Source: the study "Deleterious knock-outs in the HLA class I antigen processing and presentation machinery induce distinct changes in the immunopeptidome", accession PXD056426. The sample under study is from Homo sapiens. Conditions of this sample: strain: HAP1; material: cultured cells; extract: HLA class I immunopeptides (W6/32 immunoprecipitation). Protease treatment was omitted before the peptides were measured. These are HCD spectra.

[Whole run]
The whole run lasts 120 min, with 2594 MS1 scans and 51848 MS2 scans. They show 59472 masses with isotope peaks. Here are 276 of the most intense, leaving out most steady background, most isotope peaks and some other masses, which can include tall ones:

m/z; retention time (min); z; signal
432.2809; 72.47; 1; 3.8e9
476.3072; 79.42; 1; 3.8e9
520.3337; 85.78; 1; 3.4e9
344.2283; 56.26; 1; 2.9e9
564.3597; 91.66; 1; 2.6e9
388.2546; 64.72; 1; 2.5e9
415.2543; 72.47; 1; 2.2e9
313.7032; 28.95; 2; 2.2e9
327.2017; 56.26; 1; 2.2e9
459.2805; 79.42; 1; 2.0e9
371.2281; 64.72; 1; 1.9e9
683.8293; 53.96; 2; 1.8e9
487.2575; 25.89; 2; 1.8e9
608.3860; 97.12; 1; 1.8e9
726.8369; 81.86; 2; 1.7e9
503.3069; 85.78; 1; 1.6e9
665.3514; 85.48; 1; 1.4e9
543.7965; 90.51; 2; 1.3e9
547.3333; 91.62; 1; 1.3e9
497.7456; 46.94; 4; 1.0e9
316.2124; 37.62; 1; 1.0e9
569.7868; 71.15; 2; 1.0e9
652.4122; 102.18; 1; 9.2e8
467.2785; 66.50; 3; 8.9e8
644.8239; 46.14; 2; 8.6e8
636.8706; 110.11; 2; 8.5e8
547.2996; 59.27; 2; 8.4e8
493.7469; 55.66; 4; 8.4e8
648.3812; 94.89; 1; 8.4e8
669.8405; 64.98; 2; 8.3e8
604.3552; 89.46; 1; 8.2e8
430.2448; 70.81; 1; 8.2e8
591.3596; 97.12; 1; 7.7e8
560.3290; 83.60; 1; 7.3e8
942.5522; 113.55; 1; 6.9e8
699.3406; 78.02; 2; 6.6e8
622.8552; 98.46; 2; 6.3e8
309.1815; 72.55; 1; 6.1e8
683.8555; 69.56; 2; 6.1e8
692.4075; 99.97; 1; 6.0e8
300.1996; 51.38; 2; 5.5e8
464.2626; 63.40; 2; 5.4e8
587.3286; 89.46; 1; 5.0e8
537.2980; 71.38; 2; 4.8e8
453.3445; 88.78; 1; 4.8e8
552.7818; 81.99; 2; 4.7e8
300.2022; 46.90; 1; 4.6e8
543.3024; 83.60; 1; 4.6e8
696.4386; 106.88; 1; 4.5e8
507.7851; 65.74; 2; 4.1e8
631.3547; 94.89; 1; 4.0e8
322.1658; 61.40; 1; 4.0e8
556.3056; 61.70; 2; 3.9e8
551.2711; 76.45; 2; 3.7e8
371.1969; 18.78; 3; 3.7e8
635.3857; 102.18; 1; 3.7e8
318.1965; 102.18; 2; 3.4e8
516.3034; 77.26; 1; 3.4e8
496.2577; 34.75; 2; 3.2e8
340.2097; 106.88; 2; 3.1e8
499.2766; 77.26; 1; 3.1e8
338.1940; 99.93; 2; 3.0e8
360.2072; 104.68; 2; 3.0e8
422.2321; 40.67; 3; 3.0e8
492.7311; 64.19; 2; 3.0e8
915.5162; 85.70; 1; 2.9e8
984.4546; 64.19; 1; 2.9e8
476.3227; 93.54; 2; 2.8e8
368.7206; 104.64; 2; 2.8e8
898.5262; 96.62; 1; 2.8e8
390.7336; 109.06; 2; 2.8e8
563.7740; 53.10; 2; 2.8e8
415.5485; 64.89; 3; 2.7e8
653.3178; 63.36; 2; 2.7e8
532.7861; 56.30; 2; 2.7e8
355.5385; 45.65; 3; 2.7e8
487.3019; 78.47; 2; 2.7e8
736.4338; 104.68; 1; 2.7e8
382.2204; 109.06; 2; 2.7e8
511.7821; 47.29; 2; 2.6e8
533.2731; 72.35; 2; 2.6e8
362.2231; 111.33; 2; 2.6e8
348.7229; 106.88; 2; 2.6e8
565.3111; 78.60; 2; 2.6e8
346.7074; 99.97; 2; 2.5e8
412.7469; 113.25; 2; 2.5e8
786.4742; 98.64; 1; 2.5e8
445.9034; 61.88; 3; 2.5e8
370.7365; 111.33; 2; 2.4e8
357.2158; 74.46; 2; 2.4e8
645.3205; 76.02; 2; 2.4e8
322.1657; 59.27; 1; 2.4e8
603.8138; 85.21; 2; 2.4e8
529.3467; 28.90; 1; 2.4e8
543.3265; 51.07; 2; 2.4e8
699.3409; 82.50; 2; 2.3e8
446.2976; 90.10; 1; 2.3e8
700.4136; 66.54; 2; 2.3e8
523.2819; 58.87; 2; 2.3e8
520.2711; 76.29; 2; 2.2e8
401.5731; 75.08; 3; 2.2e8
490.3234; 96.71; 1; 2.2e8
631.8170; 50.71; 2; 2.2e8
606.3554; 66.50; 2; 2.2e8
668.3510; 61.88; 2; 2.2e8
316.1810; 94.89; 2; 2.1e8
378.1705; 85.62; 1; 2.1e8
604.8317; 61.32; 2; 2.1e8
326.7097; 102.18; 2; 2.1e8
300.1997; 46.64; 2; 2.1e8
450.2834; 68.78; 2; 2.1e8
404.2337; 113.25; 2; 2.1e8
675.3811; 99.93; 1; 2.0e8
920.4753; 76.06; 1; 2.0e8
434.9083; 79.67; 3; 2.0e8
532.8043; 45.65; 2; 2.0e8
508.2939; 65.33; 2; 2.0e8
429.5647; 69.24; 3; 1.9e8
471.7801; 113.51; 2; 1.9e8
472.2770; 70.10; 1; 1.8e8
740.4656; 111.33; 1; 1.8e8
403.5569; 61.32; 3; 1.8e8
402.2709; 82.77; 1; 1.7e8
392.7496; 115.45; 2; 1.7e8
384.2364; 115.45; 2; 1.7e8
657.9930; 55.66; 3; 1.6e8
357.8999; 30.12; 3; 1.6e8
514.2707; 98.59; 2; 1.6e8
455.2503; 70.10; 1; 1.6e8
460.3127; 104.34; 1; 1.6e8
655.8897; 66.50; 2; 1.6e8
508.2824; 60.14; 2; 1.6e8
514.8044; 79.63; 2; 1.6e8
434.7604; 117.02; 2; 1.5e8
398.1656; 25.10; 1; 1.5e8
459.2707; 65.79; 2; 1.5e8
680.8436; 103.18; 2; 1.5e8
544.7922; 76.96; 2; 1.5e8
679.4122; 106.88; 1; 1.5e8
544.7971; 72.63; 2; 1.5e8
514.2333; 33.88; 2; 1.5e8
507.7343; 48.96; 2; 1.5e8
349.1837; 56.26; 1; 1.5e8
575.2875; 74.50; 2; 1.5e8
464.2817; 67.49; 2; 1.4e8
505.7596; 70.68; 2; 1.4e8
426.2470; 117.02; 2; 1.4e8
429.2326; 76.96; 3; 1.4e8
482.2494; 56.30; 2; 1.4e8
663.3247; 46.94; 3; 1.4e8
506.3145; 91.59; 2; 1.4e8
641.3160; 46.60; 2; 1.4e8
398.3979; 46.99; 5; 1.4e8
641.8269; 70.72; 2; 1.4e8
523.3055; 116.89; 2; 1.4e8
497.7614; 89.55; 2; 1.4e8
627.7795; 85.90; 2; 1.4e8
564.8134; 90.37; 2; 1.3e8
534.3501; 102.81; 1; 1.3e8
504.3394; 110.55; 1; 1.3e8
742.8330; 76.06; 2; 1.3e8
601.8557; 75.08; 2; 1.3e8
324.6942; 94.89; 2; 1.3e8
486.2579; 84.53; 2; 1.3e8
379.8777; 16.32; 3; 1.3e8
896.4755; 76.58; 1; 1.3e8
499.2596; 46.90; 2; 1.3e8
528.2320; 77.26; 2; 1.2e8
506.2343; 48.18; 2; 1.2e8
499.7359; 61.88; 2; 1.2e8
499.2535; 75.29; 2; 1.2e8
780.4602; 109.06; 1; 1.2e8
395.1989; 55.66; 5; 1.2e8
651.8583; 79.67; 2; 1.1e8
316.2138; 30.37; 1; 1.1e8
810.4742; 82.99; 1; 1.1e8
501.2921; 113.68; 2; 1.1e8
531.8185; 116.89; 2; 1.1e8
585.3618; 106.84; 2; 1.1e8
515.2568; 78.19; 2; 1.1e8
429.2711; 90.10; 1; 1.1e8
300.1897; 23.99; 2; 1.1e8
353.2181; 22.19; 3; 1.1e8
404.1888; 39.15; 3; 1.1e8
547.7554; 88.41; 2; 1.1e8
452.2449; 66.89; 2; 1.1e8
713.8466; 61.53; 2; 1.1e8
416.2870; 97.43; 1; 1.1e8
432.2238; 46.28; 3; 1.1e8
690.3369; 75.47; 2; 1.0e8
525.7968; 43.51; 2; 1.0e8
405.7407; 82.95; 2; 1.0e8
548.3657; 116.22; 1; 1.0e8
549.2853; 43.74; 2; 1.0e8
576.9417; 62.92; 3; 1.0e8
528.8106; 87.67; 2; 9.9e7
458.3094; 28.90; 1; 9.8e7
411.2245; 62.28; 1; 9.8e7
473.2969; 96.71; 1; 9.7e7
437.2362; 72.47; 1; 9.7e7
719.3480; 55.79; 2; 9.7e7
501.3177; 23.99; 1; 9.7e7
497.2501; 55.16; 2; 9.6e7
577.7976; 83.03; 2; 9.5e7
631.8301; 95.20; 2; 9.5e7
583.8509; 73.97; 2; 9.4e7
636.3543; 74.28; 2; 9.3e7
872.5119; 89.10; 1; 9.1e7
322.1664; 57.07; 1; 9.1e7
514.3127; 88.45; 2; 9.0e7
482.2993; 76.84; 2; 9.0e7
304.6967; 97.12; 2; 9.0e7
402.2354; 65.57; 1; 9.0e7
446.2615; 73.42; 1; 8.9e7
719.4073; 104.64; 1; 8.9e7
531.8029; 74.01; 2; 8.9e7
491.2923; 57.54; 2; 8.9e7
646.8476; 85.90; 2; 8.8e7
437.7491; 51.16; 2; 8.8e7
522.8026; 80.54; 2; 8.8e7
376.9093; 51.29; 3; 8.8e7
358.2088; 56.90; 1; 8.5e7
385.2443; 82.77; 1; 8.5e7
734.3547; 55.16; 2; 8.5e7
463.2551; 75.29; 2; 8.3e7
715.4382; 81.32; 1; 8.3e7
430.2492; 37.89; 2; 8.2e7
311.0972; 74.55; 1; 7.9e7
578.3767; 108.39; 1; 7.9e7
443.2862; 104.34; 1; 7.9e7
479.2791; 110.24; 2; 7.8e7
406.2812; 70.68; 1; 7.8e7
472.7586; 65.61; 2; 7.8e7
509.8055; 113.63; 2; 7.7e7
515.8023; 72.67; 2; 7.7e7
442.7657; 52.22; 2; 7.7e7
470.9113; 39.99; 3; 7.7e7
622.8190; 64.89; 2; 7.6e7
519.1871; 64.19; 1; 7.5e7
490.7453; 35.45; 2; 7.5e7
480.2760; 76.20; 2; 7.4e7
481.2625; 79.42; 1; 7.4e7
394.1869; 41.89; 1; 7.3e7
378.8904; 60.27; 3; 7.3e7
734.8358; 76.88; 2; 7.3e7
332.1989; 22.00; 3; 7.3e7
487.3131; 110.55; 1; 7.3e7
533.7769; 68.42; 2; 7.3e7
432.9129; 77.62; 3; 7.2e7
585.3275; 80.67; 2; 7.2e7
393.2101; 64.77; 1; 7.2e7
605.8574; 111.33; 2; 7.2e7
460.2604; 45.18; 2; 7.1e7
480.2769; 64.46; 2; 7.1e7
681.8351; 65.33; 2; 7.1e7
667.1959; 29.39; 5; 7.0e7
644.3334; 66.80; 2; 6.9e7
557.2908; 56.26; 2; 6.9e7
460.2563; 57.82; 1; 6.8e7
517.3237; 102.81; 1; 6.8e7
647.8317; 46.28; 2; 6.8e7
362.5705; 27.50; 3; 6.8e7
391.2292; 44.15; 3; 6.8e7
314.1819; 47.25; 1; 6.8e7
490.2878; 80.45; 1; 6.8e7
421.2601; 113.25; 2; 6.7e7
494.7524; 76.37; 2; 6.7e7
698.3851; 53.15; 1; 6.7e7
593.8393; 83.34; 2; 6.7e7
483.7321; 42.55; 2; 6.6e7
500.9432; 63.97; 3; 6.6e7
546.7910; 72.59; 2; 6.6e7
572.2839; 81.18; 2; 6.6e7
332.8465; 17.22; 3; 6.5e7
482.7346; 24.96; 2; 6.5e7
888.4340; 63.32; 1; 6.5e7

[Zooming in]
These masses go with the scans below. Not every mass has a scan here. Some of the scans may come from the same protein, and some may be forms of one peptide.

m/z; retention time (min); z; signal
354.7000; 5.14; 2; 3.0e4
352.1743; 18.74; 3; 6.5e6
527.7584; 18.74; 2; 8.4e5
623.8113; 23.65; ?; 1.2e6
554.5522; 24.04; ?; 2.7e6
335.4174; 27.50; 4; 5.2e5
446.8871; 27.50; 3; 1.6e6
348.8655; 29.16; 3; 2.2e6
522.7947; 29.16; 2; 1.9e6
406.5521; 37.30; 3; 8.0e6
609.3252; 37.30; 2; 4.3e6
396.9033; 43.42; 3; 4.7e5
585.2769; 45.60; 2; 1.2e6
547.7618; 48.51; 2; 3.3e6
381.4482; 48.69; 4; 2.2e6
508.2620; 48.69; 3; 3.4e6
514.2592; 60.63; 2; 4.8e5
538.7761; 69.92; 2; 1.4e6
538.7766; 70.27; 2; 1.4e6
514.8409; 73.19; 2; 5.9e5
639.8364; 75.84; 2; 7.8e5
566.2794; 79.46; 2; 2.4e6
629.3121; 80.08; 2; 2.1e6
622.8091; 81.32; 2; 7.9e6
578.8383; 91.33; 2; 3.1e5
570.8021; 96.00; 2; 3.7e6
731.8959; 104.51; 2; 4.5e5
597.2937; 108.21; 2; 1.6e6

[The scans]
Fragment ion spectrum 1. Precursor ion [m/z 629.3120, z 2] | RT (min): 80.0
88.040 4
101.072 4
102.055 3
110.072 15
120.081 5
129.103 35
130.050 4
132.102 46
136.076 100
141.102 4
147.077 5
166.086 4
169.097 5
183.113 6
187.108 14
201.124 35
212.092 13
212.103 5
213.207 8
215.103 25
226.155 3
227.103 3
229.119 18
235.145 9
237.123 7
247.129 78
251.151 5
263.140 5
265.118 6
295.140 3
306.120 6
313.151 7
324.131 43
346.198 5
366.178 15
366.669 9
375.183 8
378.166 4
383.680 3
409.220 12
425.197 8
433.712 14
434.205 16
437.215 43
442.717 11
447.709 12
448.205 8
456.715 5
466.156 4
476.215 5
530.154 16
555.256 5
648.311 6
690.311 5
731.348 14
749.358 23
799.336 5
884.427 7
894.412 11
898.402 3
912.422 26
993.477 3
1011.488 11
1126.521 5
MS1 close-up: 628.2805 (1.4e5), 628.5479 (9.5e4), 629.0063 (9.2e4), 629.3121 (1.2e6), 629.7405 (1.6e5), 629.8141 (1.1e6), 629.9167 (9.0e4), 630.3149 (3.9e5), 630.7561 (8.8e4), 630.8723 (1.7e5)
Possible identities:
  GEHLPNTYVDL - 0.99
Matched peaks: 88.040 D immonium, 102.055 E immonium, 110.072 H immonium, 132.102 y1, 136.076 Y immonium, 187.108 int. VD-CO, 212.103 int. PN, 215.103 int. VD, 229.119 y2-H2O, 235.145 int. YV-CO, 237.123 int. TY-CO, 247.129 y2, 251.151 int. HL, 263.140 int. YV, 265.118 int. TY, 295.140 int. PNT-H2O, 306.120 b3-H2O, 313.151 int. PNT, 324.131 b3, 346.198 y3, 366.178 b7-H2O^2, 366.669 b7-NH3^2, 375.183 b7^2, 378.166 int. YVD, 409.220 a4, 437.215 b4, 447.709 b8-H2O^2, 448.205 b8-NH3^2, 456.715 b8^2, 476.215 int. PNTY, 648.311 b6, 690.311 int. PNTYVD, 731.348 b7-H2O, 749.358 b7, 884.427 a8, 894.412 b8-H2O, 912.422 b8, 993.477 b9-H2O, 1011.488 b9, 1126.521 b10

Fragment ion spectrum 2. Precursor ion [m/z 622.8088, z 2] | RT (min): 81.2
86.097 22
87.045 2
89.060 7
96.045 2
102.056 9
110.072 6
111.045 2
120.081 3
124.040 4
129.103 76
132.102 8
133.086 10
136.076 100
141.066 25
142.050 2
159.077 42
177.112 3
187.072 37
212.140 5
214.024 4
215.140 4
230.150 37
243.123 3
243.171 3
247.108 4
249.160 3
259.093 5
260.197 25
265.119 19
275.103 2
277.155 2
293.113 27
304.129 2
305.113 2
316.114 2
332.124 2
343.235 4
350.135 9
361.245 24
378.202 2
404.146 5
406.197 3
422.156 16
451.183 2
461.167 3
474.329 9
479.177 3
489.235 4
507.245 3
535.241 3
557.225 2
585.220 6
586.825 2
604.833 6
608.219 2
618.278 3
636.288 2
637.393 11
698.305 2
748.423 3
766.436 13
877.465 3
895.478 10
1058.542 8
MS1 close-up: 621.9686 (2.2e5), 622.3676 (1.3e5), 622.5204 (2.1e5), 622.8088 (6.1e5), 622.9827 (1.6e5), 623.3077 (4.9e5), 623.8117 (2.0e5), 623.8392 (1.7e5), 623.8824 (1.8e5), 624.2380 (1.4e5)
Possible identities:
  GEYEEYITKL - 0.99
Matched peaks: 86.097 L/I immonium, 102.056 E immonium, 132.102 y1, 136.076 Y immonium, 159.077 a2, 187.072 b2, 212.140 int. TK-H2O, 215.140 int. IT, 230.150 int. TK, 243.171 y2-NH3, 249.160 int. YI-CO, 259.093 int. EE, 260.197 y2, 265.119 int. EY-CO, 275.103 int. EY-H2O, 277.155 int. YI, 293.113 int. EY, 332.124 b3-H2O, 343.235 y3-H2O, 350.135 b3, 361.245 y3, 378.202 int. YIT, 404.146 int. EYE-H2O, 406.197 int. EYI, 422.156 int. EYE, 451.183 a4, 461.167 b4-H2O, 474.329 y4, 479.177 b4, 507.245 int. EYIT, 535.241 int. EEYI, 585.220 int. YEEY, 608.219 b5, 637.393 y5, 748.423 y6-H2O, 766.436 y6, 877.465 y7-H2O, 895.478 y7, 1058.542 y8

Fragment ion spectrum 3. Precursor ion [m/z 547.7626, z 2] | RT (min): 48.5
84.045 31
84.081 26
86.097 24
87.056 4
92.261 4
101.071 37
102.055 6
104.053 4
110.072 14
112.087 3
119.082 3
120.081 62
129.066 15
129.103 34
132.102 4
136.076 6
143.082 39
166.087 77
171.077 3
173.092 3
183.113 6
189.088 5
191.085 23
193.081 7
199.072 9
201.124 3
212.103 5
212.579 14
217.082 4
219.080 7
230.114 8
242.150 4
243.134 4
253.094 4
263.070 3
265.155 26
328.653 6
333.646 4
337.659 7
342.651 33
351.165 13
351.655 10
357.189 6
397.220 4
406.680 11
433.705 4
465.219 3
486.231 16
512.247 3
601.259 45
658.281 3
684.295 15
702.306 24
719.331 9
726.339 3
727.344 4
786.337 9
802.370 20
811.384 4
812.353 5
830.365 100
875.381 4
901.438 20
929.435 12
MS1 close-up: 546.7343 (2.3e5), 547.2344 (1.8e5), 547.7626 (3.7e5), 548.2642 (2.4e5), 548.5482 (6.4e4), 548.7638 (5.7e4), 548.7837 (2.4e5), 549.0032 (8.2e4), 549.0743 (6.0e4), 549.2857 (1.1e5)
Possible identities:
  REAEDTQVF - 0.99
Matched peaks: 84.045 E-H2O immonium, 101.071 Q immonium, 102.055 E immonium, 112.087 R-NH3 immonium, 120.081 F immonium, 166.087 y1, 189.088 int. DT-CO, 199.072 int. DT-H2O, 212.103 int. TQ-H2O, 217.082 int. DT, 230.114 int. TQ, 265.155 y2, 342.651 b6-H2O^2, 351.655 b6^2, 357.189 b3, 406.680 b7-H2O^2, 465.219 b8^2, 486.231 b4, 601.259 b5, 684.295 b6-H2O, 702.306 b6, 802.370 a7, 812.353 b7-H2O, 830.365 b7, 901.438 a8, 929.435 b8

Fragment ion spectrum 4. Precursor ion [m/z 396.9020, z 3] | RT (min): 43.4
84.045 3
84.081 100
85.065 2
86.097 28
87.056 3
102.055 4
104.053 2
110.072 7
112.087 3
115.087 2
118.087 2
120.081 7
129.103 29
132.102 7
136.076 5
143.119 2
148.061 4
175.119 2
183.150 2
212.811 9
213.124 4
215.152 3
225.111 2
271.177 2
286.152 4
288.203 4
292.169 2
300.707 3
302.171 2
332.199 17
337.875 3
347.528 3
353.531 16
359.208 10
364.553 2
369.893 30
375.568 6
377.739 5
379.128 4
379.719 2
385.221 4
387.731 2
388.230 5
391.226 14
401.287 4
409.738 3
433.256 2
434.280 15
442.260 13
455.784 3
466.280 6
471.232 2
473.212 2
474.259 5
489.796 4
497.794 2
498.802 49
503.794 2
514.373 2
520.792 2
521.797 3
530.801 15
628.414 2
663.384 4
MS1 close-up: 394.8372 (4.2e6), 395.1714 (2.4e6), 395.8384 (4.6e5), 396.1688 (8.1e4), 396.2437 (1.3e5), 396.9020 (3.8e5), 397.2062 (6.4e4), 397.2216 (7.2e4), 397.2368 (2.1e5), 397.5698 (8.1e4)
Possible identities:
  KEM[Oxidation]RNLIRL - 0.99
Matched peaks: 84.045 E-H2O immonium, 84.081 K-NH3 immonium, 86.097 L/I immonium, 87.056 N immonium, 102.055 E immonium, 104.053 M immonium, 112.087 R-NH3 immonium, 132.102 y1, 271.177 y2-NH3, 288.203 y2, 375.568 prec-CH4SO^3, 391.226 prec-NH3^3, 401.287 y3, 434.280 y7-CH4SO^2, 466.280 y7^2, 498.802 y8-CH4SO^2, 514.373 y4, 520.792 b8-NH3^2, 521.797 y8-H2O^2, 530.801 y8^2, 628.414 y5

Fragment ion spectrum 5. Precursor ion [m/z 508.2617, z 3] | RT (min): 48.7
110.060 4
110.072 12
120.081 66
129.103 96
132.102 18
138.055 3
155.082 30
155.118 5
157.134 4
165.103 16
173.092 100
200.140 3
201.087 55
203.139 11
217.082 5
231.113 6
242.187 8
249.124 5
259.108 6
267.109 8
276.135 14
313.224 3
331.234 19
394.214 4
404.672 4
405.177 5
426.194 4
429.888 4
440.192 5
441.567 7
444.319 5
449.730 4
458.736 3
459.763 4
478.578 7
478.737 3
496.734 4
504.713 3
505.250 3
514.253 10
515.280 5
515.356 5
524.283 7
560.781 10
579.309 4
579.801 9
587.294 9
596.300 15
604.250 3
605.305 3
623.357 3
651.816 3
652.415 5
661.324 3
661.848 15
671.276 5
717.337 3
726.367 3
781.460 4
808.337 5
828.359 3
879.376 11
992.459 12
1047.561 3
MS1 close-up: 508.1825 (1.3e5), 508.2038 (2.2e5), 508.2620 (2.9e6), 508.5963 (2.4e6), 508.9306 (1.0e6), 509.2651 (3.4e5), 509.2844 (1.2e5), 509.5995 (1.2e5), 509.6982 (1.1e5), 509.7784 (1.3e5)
Possible identities:
  AEFQEHEHALKAL - 0.99
Matched peaks: 110.072 H immonium, 120.081 F immonium, 132.102 y1, 173.092 a2, 200.140 int. KA, 201.087 b2, 203.139 y2, 242.187 int. LK, 267.109 int. EH, 276.135 int. FQ, 313.224 y3-H2O, 331.234 y3, 405.177 int. EFQ, 441.567 y11^3, 444.319 y4, 459.763 y8^2, 504.713 b8^2, 515.280 y9-H2O^2, 515.356 y5, 524.283 y9^2, 579.309 y10-H2O^2, 579.801 y10-NH3^2, 651.816 b11-H2O^2, 652.415 y6, 661.848 y11^2, 726.367 y12^2, 781.460 y7, 1047.561 y9

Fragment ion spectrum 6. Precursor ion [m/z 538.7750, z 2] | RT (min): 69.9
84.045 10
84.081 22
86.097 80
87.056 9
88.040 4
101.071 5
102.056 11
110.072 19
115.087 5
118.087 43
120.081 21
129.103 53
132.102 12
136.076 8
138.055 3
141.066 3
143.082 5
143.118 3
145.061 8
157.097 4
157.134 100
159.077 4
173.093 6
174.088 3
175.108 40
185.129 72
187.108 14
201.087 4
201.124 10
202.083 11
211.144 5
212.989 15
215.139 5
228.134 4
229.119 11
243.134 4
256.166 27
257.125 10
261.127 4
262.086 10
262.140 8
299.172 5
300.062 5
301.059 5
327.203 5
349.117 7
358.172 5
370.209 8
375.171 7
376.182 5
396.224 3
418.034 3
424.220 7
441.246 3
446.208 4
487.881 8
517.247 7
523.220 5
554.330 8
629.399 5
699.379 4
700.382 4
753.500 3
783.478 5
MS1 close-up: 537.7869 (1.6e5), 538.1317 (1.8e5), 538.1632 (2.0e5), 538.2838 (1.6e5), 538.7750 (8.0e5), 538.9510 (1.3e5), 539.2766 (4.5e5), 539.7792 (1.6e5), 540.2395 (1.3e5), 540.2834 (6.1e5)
Possible identities:
  ALAANLM[Oxidation]NSGV - 0.99
Matched peaks: 86.097 L/I immonium, 87.056 N immonium, 115.087 int. AA-CO, 118.087 y1, 143.082 int. AA, 145.061 int. SG, 157.097 y2-H2O, 157.134 a2, 174.088 int. NS-CO, 175.108 y2, 185.129 b2, 202.083 int. NS, 228.134 int. NL, 256.166 b3, 257.125 int. AAN, 261.127 int. LM[Oxidation], 262.086 int. M[Oxidation]N, 262.140 y3, 299.172 int. ANL, 327.203 b4, 349.117 int. M[Oxidation]NS, 358.172 y4-H2O, 370.209 int. LAAN, 375.171 int. NLM[Oxidation], 376.182 y4, 424.220 b5-NH3, 441.246 b5, 446.208 int. ANLM[Oxidation], 523.220 y5, 554.330 b6

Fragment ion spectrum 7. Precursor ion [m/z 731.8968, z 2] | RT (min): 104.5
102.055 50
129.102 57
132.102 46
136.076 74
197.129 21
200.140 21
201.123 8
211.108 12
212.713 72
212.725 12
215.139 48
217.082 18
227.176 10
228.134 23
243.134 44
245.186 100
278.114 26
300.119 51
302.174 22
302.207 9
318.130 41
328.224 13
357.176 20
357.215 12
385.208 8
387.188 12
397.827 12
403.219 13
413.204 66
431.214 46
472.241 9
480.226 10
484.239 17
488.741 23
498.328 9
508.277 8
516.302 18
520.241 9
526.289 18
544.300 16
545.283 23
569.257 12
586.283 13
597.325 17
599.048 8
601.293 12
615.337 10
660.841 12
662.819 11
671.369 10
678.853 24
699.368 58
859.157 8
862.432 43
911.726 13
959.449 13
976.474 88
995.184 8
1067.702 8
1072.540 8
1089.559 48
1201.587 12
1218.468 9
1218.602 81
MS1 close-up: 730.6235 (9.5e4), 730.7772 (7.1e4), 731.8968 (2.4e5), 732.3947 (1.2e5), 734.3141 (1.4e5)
Possible identities:
  KEVDNLYNIEIL - 0.99
Matched peaks: 102.055 E immonium, 132.102 y1, 136.076 Y immonium, 200.140 int. NL-CO, 215.139 int. IE-CO, 227.176 y2-H2O, 228.134 int. NL, 243.134 int. IE, 245.186 y2, 278.114 int. YN, 357.176 int. NIE, 357.215 b3, 472.241 b4, 480.226 b8-NH3^2, 488.741 b8^2, 520.241 int. YNIE, 545.283 b9^2, 569.257 b5-NH3, 586.283 b5, 601.293 b10-NH3^2, 671.369 a6, 699.368 b6, 862.432 b7, 959.449 b8-NH3, 976.474 b8, 1072.540 b9-NH3, 1089.559 b9, 1218.602 b10

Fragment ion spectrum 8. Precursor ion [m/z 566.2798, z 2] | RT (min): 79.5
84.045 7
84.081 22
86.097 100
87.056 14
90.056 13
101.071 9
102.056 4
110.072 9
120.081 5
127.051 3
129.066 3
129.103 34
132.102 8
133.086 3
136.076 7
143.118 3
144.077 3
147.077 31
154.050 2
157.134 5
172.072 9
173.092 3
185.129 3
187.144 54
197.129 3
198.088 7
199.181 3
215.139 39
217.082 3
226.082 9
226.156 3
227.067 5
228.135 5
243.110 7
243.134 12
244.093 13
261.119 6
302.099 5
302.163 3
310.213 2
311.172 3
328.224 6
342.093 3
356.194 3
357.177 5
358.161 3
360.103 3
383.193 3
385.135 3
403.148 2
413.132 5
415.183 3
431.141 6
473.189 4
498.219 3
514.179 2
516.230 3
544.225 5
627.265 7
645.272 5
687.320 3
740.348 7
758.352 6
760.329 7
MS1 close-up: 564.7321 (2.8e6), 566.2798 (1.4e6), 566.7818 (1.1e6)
Possible identities:
  TLIEDDALNGA - 0.90
Matched peaks: 84.045 E-H2O immonium, 86.097 L/I immonium, 87.056 N immonium, 90.056 y1, 102.056 E immonium, 129.066 y2-H2O, 144.077 int. NG-CO, 147.077 y2, 157.134 int. AL-CO, 172.072 int. NG, 185.129 int. AL, 187.144 a2, 197.129 b2-H2O, 215.139 b2, 228.135 int. LN, 243.110 y3-H2O, 243.134 int. IE, 244.093 y3-NH3, 261.119 y3, 302.099 int. DDA, 310.213 b3-H2O, 328.224 b3, 342.093 int. EDD-H2O, 356.194 y4-H2O, 357.177 y4-NH3, 358.161 int. IED, 360.103 int. EDD, 415.183 int. DDAL, 431.141 int. EDDA, 473.189 int. IEDD, 687.320 b6, 740.348 b7-H2O, 758.352 b7

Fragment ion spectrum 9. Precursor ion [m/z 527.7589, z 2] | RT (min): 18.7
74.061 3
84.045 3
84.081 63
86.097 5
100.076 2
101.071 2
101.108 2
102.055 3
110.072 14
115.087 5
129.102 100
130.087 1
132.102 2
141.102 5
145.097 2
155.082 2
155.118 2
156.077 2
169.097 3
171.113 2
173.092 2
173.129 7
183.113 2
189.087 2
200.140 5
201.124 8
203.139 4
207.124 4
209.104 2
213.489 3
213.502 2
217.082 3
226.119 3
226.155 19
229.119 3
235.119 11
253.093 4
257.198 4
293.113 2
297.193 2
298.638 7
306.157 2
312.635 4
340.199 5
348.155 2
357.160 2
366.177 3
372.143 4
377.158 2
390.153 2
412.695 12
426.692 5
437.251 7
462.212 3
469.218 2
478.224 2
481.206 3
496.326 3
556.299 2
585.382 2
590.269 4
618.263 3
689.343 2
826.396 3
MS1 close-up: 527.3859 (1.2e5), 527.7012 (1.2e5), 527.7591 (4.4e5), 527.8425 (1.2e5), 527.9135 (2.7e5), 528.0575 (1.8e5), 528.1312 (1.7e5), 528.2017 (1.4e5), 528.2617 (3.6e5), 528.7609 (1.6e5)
Possible identities:
  VEHDHPHAL - 0.99
Matched peaks: 84.045 E-H2O immonium, 86.097 L/I immonium, 102.055 E immonium, 110.072 H immonium, 132.102 y1, 201.124 a2, 203.139 y2, 229.119 b2, 340.199 y3, 366.177 b3, 426.692 b7^2, 437.251 y4, 462.212 b8^2, 469.218 y8-H2O^2, 478.224 y8^2, 481.206 b4, 590.269 a5, 618.263 b5, 689.343 y6, 826.396 y7

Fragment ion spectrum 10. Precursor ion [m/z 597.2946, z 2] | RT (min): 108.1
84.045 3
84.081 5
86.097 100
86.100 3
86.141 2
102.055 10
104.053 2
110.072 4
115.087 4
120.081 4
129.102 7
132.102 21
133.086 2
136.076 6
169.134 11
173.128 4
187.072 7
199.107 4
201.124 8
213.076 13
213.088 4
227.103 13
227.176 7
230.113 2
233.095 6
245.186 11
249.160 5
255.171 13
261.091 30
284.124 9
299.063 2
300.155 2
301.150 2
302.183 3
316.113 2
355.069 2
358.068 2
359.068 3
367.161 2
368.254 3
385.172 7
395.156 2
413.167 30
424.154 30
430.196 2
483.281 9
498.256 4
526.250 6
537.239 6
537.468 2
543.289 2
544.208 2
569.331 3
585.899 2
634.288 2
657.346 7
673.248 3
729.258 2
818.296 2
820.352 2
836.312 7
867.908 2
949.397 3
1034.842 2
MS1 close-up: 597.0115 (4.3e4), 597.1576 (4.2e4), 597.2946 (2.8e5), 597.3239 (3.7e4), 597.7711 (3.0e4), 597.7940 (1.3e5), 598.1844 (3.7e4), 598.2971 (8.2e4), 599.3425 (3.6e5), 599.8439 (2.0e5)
Possible identities:
  MEYIPEGEIL - 0.99
Matched peaks: 84.045 E-H2O immonium, 86.097 L/I immonium, 102.055 E immonium, 104.053 M immonium, 132.102 y1, 136.076 Y immonium, 187.072 int. EG, 199.107 int. PE-CO, 227.103 int. PE, 227.176 y2-H2O, 233.095 a2, 245.186 y2, 261.091 b2, 284.124 int. PEG, 300.155 int. GEI, 316.113 int. EGE, 413.167 int. PEGE, 424.154 b3, 526.250 int. PEGEI, 537.239 b4, 634.288 b5, 657.346 y6, 820.352 b7, 949.397 b8

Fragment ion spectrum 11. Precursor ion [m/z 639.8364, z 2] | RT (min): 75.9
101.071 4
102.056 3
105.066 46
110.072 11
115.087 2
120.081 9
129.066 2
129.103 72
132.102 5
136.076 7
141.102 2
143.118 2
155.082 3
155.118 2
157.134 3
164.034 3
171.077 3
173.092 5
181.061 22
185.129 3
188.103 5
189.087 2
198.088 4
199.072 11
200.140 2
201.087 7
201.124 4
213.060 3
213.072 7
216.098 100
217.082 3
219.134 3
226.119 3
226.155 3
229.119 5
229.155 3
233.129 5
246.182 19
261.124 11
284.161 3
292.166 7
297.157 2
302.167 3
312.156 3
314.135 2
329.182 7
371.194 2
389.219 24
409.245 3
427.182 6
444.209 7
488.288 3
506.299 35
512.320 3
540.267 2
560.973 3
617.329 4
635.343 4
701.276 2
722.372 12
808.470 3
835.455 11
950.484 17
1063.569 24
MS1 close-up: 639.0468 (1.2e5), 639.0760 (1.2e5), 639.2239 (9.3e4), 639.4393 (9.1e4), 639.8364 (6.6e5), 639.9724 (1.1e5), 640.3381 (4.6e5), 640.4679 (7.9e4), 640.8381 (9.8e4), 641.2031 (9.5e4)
Possible identities:
  SQLDISEPYKV - 0.99
Matched peaks: 101.071 Q immonium, 102.056 E immonium, 136.076 Y immonium, 188.103 a2, 189.087 int. SE-CO, 198.088 b2-H2O, 199.072 b2-NH3, 201.124 int. IS, 216.098 b2, 217.082 int. SE, 229.119 int. LD, 229.155 y2-NH3, 233.129 int. PY-CO, 246.182 y2, 261.124 int. PY, 292.166 int. YK, 312.156 b3-NH3, 314.135 int. SEP, 329.182 b3, 389.219 int. PYK, 409.245 y3, 427.182 b4-NH3, 444.209 b4, 488.288 y4-H2O, 506.299 y4, 540.267 b5-NH3, 617.329 y5-H2O, 635.343 y5, 722.372 y6, 835.455 y7, 950.484 y8, 1063.569 y9

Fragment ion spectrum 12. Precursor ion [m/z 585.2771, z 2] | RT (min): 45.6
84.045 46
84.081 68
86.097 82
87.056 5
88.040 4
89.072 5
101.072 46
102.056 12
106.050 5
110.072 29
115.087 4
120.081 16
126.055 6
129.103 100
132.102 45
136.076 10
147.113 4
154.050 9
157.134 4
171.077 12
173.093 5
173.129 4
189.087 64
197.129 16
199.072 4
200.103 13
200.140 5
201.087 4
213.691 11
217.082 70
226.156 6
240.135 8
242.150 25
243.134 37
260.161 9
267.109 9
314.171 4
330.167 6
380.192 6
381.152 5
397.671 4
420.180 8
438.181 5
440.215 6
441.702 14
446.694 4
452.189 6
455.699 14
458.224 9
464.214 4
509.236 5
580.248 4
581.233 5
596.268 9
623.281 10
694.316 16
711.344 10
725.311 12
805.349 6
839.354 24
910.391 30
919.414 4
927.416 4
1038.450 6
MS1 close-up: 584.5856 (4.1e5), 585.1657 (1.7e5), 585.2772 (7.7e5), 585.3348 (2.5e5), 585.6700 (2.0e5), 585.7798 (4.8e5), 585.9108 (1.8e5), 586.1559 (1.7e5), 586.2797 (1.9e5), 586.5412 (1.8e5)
Possible identities:
  SELEHENAQL - 0.99
Matched peaks: 84.045 E-H2O immonium, 86.097 L/I immonium, 87.056 N immonium, 101.072 Q immonium, 102.056 E immonium, 110.072 H immonium, 132.102 y1, 189.087 a2, 199.072 b2-H2O, 200.103 int. AQ, 217.082 b2, 242.150 y2-H2O, 243.134 y2-NH3, 260.161 y2, 267.109 int. EH, 314.171 y3-NH3, 330.167 b3, 380.192 int. LEH, 381.152 int. HEN, 420.180 b7^2, 446.694 b8-H2O^2, 452.189 int. HENA, 455.699 b8^2, 509.236 int. ELEH, 596.268 b5, 694.316 y6-NH3, 711.344 y6, 725.311 b6, 839.354 b7, 910.391 b8, 1038.450 b9

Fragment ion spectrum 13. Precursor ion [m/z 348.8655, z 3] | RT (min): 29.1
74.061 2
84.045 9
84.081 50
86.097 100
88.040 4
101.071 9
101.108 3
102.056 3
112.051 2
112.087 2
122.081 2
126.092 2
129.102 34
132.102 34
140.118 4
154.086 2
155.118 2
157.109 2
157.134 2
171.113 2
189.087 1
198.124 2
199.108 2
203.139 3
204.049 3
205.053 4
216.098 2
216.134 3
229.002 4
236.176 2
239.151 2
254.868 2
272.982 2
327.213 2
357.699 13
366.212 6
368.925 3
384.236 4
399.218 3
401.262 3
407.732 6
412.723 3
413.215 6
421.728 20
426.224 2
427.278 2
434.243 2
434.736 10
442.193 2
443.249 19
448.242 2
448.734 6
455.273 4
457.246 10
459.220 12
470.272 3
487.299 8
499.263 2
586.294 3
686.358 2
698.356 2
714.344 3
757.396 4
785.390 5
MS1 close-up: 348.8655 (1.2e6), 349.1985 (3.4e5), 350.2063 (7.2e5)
Possible identities:
  KSQDVRQAL - 0.99
Matched peaks: 84.045 Q-NH3 immonium, 84.081 K-NH3 immonium, 86.097 L/I immonium, 88.040 D immonium, 101.071 Q immonium, 101.108 a1, 112.087 R-NH3 immonium, 132.102 y1, 198.124 b2-H2O, 199.108 b2-NH3, 203.139 y2, 216.098 int. SQ, 216.134 b2, 357.699 b6^2, 384.236 int. VRQ, 412.723 b7-H2O^2, 413.215 b7-NH3^2, 421.728 b7^2, 442.193 b4-NH3, 448.242 b8-H2O^2, 448.734 b8-NH3^2, 455.273 int. VRQA, 457.246 b8^2, 459.220 b4, 470.272 y4-NH3, 487.299 y4, 499.263 int. QDVR

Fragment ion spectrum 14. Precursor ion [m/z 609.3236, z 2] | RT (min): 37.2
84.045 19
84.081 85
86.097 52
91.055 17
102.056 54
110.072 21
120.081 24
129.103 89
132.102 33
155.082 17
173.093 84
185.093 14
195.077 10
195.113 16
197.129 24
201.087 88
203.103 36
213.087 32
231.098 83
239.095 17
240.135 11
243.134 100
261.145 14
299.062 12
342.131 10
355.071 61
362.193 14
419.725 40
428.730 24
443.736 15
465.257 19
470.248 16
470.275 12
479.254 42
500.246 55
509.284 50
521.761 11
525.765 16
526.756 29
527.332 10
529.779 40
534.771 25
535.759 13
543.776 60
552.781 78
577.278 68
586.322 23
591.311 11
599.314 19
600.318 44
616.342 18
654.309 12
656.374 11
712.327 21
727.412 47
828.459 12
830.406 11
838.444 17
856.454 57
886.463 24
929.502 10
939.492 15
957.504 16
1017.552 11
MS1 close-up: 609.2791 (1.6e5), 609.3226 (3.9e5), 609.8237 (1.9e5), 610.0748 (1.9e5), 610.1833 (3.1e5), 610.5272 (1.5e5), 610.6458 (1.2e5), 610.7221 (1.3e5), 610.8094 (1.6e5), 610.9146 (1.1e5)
Possible identities:
  AELREKETEL - 0.99
Matched peaks: 84.045 E-H2O immonium, 84.081 K-NH3 immonium, 86.097 L/I immonium, 102.056 E immonium, 132.102 y1, 173.093 a2, 201.087 b2, 203.103 int. ET-CO, 213.087 int. ET-H2O, 231.098 int. ET, 243.134 y2-H2O, 261.145 y2, 362.193 y3, 419.725 b7-H2O^2, 428.730 b7^2, 443.736 y7-H2O^2, 470.248 b8-H2O^2, 470.275 b4, 479.254 b8^2, 509.284 y8^2, 527.332 int. LREK, 534.771 b9-H2O^2, 543.776 b9^2, 599.314 b5, 600.318 prec-H2O^2, 727.412 b6, 828.459 a7, 838.444 b7-H2O, 856.454 b7, 886.463 y7-H2O, 929.502 a8, 939.492 b8-H2O, 957.504 b8, 1017.552 y8

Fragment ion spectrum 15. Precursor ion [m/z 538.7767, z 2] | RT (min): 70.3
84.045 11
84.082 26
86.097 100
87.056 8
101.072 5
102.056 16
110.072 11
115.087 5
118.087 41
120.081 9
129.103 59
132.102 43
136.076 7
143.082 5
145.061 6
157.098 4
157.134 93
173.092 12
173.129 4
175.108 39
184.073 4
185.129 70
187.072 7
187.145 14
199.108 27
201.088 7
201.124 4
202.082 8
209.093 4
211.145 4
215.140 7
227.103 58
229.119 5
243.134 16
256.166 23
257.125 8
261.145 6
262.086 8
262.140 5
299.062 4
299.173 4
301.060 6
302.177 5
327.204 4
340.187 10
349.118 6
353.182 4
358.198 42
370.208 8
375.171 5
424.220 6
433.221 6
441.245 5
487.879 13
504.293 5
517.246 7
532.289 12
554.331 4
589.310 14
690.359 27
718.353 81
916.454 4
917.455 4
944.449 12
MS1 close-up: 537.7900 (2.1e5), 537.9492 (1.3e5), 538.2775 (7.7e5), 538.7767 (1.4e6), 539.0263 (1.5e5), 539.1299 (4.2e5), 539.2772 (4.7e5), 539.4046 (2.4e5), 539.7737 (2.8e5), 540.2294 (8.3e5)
The same precursor as scan 6 and at about the same time. The peaks in common include scan 6's b2, b3, b4, b5, b6, y1, y2 and y3.
Possible identities:
  ALAANLM[Oxidation]NSGV - 0.99
Matched peaks: 86.097 L/I immonium, 87.056 N immonium, 118.087 y1, 157.098 y2-H2O, 157.134 a2, 175.108 y2, 185.129 b2, 256.166 b3, 257.125 int. AAN, 262.140 y3, 299.173 int. ANL, 327.204 b4, 349.118 int. M[Oxidation]NS, 370.208 int. LAAN, 375.171 int. NLM[Oxidation], 424.220 b5-NH3, 441.245 b5, 554.331 b6

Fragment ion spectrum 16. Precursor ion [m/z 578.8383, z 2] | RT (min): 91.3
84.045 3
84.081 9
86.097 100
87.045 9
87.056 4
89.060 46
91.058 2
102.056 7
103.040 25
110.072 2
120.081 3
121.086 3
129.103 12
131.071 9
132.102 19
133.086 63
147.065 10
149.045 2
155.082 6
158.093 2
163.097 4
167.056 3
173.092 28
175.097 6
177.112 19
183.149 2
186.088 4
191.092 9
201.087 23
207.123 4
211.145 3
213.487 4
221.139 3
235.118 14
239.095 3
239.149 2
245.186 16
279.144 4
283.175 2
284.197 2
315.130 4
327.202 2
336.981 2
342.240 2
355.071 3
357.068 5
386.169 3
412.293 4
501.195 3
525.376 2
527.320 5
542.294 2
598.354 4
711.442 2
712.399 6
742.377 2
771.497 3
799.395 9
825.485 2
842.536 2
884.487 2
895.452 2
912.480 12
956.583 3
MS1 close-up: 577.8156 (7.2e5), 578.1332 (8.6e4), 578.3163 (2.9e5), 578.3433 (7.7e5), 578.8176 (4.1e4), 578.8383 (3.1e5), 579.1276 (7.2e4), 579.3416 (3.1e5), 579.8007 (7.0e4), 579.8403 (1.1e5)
Possible identities:
  AENADKLGIIL - 0.90
Matched peaks: 84.045 E-H2O immonium, 84.081 K-NH3 immonium, 86.097 L/I immonium, 87.056 N immonium, 102.056 E immonium, 132.102 y1, 173.092 a2, 201.087 b2, 245.186 y2, 284.197 int. LGI, 315.130 b3, 386.169 b4, 412.293 int. KLGI, 501.195 b5, 742.377 b7, 771.497 y7, 799.395 b8, 842.536 y8, 884.487 a9, 895.452 b9-NH3, 912.480 b9, 956.583 y9

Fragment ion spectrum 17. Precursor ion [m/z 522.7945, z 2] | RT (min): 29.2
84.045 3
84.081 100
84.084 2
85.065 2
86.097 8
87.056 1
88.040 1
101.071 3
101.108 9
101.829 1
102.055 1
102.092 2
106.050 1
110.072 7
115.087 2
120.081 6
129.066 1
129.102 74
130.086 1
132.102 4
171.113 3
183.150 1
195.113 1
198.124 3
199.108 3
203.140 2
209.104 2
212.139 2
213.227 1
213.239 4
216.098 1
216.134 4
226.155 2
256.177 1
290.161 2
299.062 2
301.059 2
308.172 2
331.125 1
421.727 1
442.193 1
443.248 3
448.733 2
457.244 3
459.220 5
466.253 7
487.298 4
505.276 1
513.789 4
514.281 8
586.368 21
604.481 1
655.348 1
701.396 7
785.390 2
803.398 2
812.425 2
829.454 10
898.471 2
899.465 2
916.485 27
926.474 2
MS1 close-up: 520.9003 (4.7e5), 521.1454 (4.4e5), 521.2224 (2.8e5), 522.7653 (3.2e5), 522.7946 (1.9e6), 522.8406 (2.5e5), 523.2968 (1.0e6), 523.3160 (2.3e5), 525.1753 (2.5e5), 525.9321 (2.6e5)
Same neutral mass as scan 13, at another charge and at about the same time. The peaks in common include that scan's b2, b4, b7^2, b8^2, y1, y2 and y4.
Possible identities:
  KSQDVRQAL - 0.99
Matched peaks: 84.045 Q-NH3 immonium, 84.081 K-NH3 immonium, 86.097 L/I immonium, 88.040 D immonium, 101.071 Q immonium, 101.108 a1, 132.102 y1, 198.124 b2-H2O, 199.108 b2-NH3, 203.140 y2, 216.134 b2, 331.125 int. SQD, 421.727 b7^2, 442.193 b4-NH3, 448.733 b8-NH3^2, 457.244 b8^2, 459.220 b4, 487.298 y4, 513.789 prec-H2O^2, 514.281 prec-NH3^2, 586.368 y5, 701.396 y6, 812.425 y7-NH3, 829.454 y7, 898.471 y8-H2O, 899.465 y8-NH3, 916.485 y8

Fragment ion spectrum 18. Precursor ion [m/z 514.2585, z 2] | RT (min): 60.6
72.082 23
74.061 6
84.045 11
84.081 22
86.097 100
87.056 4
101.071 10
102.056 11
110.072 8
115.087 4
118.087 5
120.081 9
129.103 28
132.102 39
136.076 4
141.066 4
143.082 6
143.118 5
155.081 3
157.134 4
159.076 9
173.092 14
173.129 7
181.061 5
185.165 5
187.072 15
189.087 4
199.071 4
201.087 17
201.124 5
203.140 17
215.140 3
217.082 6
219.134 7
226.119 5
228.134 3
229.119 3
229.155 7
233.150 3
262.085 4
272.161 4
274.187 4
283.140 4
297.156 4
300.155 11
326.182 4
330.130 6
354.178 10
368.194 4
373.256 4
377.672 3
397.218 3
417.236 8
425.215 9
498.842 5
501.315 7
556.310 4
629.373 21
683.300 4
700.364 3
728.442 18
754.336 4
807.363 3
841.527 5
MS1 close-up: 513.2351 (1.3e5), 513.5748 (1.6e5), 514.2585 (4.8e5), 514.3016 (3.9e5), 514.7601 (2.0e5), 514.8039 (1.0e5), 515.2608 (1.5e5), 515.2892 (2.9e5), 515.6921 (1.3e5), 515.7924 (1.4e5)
Possible identities:
  AEEAAGPGAAAL - 0.99
Matched peaks: 84.045 E-H2O immonium, 86.097 L/I immonium, 102.056 E immonium, 132.102 y1, 173.092 a2, 201.087 b2, 203.140 y2, 226.119 int. AGP, 283.140 int. AGPG, 297.156 int. AAGP, 330.130 b3, 368.194 int. PGAAA, 556.310 y7, 683.300 b8, 754.336 b9, 807.363 b10-H2O

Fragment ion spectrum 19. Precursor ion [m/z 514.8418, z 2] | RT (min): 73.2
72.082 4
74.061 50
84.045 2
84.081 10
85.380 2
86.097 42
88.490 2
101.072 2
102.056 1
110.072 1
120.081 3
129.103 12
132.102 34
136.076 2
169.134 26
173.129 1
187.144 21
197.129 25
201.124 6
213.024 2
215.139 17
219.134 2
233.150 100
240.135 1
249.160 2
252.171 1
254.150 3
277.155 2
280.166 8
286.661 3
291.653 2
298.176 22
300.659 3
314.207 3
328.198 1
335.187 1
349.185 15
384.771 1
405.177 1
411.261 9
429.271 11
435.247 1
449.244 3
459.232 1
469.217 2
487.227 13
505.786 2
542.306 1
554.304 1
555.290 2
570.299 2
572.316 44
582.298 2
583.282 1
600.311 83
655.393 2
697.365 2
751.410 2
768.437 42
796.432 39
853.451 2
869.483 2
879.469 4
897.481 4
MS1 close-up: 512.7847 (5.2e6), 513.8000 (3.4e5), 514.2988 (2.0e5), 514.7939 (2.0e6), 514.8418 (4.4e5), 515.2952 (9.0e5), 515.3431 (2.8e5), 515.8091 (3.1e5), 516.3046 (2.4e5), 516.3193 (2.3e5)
Possible identities:
  KEIAKLITL - 0.35
Matched peaks: 74.061 T immonium, 84.045 E-H2O immonium, 84.081 K-NH3 immonium, 86.097 L/I immonium, 102.056 E immonium, 132.102 y1, 215.139 y2-H2O, 233.150 y2, 240.135 b2-H2O

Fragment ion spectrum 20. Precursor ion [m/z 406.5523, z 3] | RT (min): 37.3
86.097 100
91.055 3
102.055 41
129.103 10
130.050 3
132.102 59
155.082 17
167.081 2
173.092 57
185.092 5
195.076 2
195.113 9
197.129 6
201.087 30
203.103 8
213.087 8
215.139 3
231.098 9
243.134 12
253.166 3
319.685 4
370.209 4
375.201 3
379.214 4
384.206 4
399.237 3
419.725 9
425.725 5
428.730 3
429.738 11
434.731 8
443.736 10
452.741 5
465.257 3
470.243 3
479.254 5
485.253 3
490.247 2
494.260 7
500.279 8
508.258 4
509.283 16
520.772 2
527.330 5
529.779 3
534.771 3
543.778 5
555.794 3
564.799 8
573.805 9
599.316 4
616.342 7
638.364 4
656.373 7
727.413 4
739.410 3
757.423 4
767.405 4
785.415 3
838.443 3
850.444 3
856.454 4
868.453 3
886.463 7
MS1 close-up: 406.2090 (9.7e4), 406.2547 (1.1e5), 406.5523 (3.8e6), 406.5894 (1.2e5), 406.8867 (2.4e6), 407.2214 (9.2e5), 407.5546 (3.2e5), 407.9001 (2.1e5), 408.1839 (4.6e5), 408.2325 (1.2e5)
Same neutral mass as scan 14, in a different charge state and at about the same time. The peaks in common include that scan's b5, b6, b7, b7^2, b8^2, b9^2, y1 and y8^2.
Possible identities:
  AELREKETEL - 0.99
Matched peaks: 86.097 L/I immonium, 102.055 E immonium, 132.102 y1, 173.092 a2, 201.087 b2, 203.103 int. ET-CO, 213.087 int. ET-H2O, 231.098 int. ET, 243.134 y2-H2O, 399.237 int. ELR, 419.725 b7-H2O^2, 428.730 b7^2, 443.736 y7-H2O^2, 452.741 y7^2, 479.254 b8^2, 500.279 y8-H2O^2, 509.283 y8^2, 527.330 int. LREK, 534.771 b9-H2O^2, 543.778 b9^2, 564.799 y9-H2O^2, 573.805 y9^2, 599.316 b5, 727.413 b6, 838.443 b7-H2O, 856.454 b7, 886.463 y7-H2O

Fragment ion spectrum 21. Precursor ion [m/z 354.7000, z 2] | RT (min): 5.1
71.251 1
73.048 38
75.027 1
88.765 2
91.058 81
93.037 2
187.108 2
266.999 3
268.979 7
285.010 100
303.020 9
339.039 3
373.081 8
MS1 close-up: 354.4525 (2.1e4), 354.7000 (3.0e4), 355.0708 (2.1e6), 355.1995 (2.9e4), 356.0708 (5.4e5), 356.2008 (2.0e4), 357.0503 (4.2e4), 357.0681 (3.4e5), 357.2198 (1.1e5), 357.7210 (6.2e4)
Possible identities: no confident match

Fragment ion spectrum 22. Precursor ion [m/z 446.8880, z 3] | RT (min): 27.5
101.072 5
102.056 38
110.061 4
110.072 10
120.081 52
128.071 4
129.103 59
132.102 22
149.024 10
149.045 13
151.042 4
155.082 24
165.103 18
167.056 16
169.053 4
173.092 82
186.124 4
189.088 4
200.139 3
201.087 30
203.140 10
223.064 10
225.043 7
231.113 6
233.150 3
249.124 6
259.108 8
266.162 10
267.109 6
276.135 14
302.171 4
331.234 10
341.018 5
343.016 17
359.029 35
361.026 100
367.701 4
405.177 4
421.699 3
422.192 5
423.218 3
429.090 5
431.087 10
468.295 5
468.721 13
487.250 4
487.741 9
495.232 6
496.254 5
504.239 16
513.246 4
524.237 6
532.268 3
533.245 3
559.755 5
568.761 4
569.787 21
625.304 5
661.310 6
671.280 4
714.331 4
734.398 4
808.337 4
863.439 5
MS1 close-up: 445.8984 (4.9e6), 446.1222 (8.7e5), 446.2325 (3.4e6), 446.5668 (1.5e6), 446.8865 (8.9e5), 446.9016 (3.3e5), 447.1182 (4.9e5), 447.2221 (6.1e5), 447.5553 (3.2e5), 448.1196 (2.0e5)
Compared with scan 5, this peptide measures about 184.12 Da lighter. Recurring here: scan 5's b2. Moved by the same mass, divided by the ion's charge: that scan's y5 to 331.234 (y3 here), y6 to 468.295 (y4 here), y8^2 to 367.701 (y6^2 here), y9 to 863.439 (y7 here), y11^2 to 569.787 (y9^2 here).
Possible identities:
  AEFQEHEHALK - 0.99
Matched peaks: 101.072 Q immonium, 102.056 E immonium, 110.072 H immonium, 120.081 F immonium, 129.103 y1-H2O, 173.092 a2, 201.087 b2, 331.234 y3, 367.701 y6^2, 405.177 int. EFQ, 423.218 y7-H2O^2, 468.295 y4, 487.250 y8-H2O^2, 487.741 y8-NH3^2, 496.254 y8^2, 569.787 y9^2, 625.304 y10-H2O^2, 734.398 y6, 863.439 y7

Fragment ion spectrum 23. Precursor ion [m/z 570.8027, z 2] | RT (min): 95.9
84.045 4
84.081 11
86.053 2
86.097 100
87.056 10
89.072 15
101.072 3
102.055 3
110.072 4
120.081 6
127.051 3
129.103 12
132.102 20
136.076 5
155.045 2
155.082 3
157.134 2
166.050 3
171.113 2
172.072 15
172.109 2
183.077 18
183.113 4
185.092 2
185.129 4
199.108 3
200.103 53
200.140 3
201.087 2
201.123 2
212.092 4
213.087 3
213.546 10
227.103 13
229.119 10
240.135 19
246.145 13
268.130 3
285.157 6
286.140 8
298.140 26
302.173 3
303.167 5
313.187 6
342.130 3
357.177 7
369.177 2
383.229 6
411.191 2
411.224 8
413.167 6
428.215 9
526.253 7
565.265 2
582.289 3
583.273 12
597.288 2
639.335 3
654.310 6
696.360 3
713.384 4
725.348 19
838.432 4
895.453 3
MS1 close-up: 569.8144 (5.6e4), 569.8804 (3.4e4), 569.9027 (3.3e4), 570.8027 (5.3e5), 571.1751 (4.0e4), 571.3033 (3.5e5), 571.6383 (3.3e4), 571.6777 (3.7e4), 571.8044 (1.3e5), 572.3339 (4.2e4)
Possible identities:
  AQLDPEALGNI - 0.99
Matched peaks: 84.045 E-H2O immonium, 86.097 L/I immonium, 87.056 N immonium, 101.072 Q immonium, 102.055 E immonium, 132.102 y1, 157.134 int. AL-CO, 171.113 int. LG, 172.072 int. GN, 172.109 a2, 183.077 b2-NH3, 185.092 int. DP-CO, 185.129 int. AL, 199.108 int. PE-CO, 200.103 b2, 201.087 int. EA, 213.087 int. DP, 227.103 int. PE, 229.119 y2-NH3, 246.145 y2, 285.157 y3-H2O, 286.140 y3-NH3, 298.140 int. PEA, 303.167 y3, 313.187 b3, 342.130 int. DPE, 357.177 int. QLD, 411.191 b4-NH3, 411.224 int. PEAL, 413.167 int. DPEA, 428.215 b4, 582.289 int. PEALGN, 654.310 b6, 696.360 y7-NH3, 713.384 y7, 725.348 b7, 838.432 b8, 895.453 b9

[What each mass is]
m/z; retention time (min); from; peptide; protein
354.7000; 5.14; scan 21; no label; -
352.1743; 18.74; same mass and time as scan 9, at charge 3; VEHDHPHAL; RIOK1
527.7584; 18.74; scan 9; VEHDHPHAL; RIOK1
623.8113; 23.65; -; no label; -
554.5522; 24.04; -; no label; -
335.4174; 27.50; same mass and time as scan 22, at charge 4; AEFQEHEHALK; RBM28
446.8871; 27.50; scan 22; AEFQEHEHALK; RBM28
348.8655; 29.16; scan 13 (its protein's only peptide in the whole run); KSQDVRQAL; B9D1 (rests on one peptide)
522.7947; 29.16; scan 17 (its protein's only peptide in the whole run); KSQDVRQAL; B9D1 (rests on one peptide)
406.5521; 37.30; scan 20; AELREKETEL; HOMER2
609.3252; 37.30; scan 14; AELREKETEL; HOMER2
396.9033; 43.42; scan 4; KEM[Oxidation]RNLIRL; RIOK1
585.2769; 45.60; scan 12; SELEHENAQL; CEP78
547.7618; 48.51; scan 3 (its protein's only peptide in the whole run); REAEDTQVF; AKT1S1 (rests on one peptide)
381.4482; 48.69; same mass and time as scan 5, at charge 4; AEFQEHEHALKAL; RBM28
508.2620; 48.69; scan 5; AEFQEHEHALKAL; RBM28
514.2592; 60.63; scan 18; AEEAAGPGAAAL; BTBD2
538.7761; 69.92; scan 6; ALAANLM[Oxidation]NSGV; HPGD
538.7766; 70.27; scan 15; ALAANLM[Oxidation]NSGV; HPGD
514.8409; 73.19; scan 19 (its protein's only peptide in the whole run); KEIAKLITL (only a guess); ALDH6A1, if the peptide is right (rests on one peptide)
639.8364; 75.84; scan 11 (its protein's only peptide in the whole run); SQLDISEPYKV; IRF8 (rests on one peptide)
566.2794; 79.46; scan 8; TLIEDDALNGA; HPGD
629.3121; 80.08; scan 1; GEHLPNTYVDL; CASP8AP2
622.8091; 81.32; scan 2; GEYEEYITKL; OAT
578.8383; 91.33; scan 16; AENADKLGIIL; OAT
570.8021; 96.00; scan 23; AQLDPEALGNI; CDCA8
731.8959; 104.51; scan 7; KEVDNLYNIEIL; CDCA8
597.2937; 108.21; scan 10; MEYIPEGEIL; STRAP

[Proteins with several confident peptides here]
- Scans 2 and 16: 2 peptides of Ornithine aminotransferase, mitochondrial (OAT, P04181). These scans cover residues 121-130 and 346-356 of its 439 residues.
- Scans 4 and 9: 2 peptides of Serine/threonine-protein kinase RIO1 (RIOK1, Q9BRS2). These scans cover residues 249-257 and 346-354 of its 568 residues.
- Scans 5 and 22: 2 peptides of RNA-binding protein 28 (RBM28, Q9NW13). These scans cover residues 545-557 of its 759 residues.
- Scans 6, 8 and 15: 2 peptides of 15-hydroxyprostaglandin dehydrogenase [NAD(+)] (HPGD, P15428). These scans cover residues 166-176 and 231-241 of its 266 residues.
- Scans 7 and 23: 2 peptides of Borealin (CDCA8, Q53HL2). These scans cover residues 48-59 and 252-262 of its 280 residues.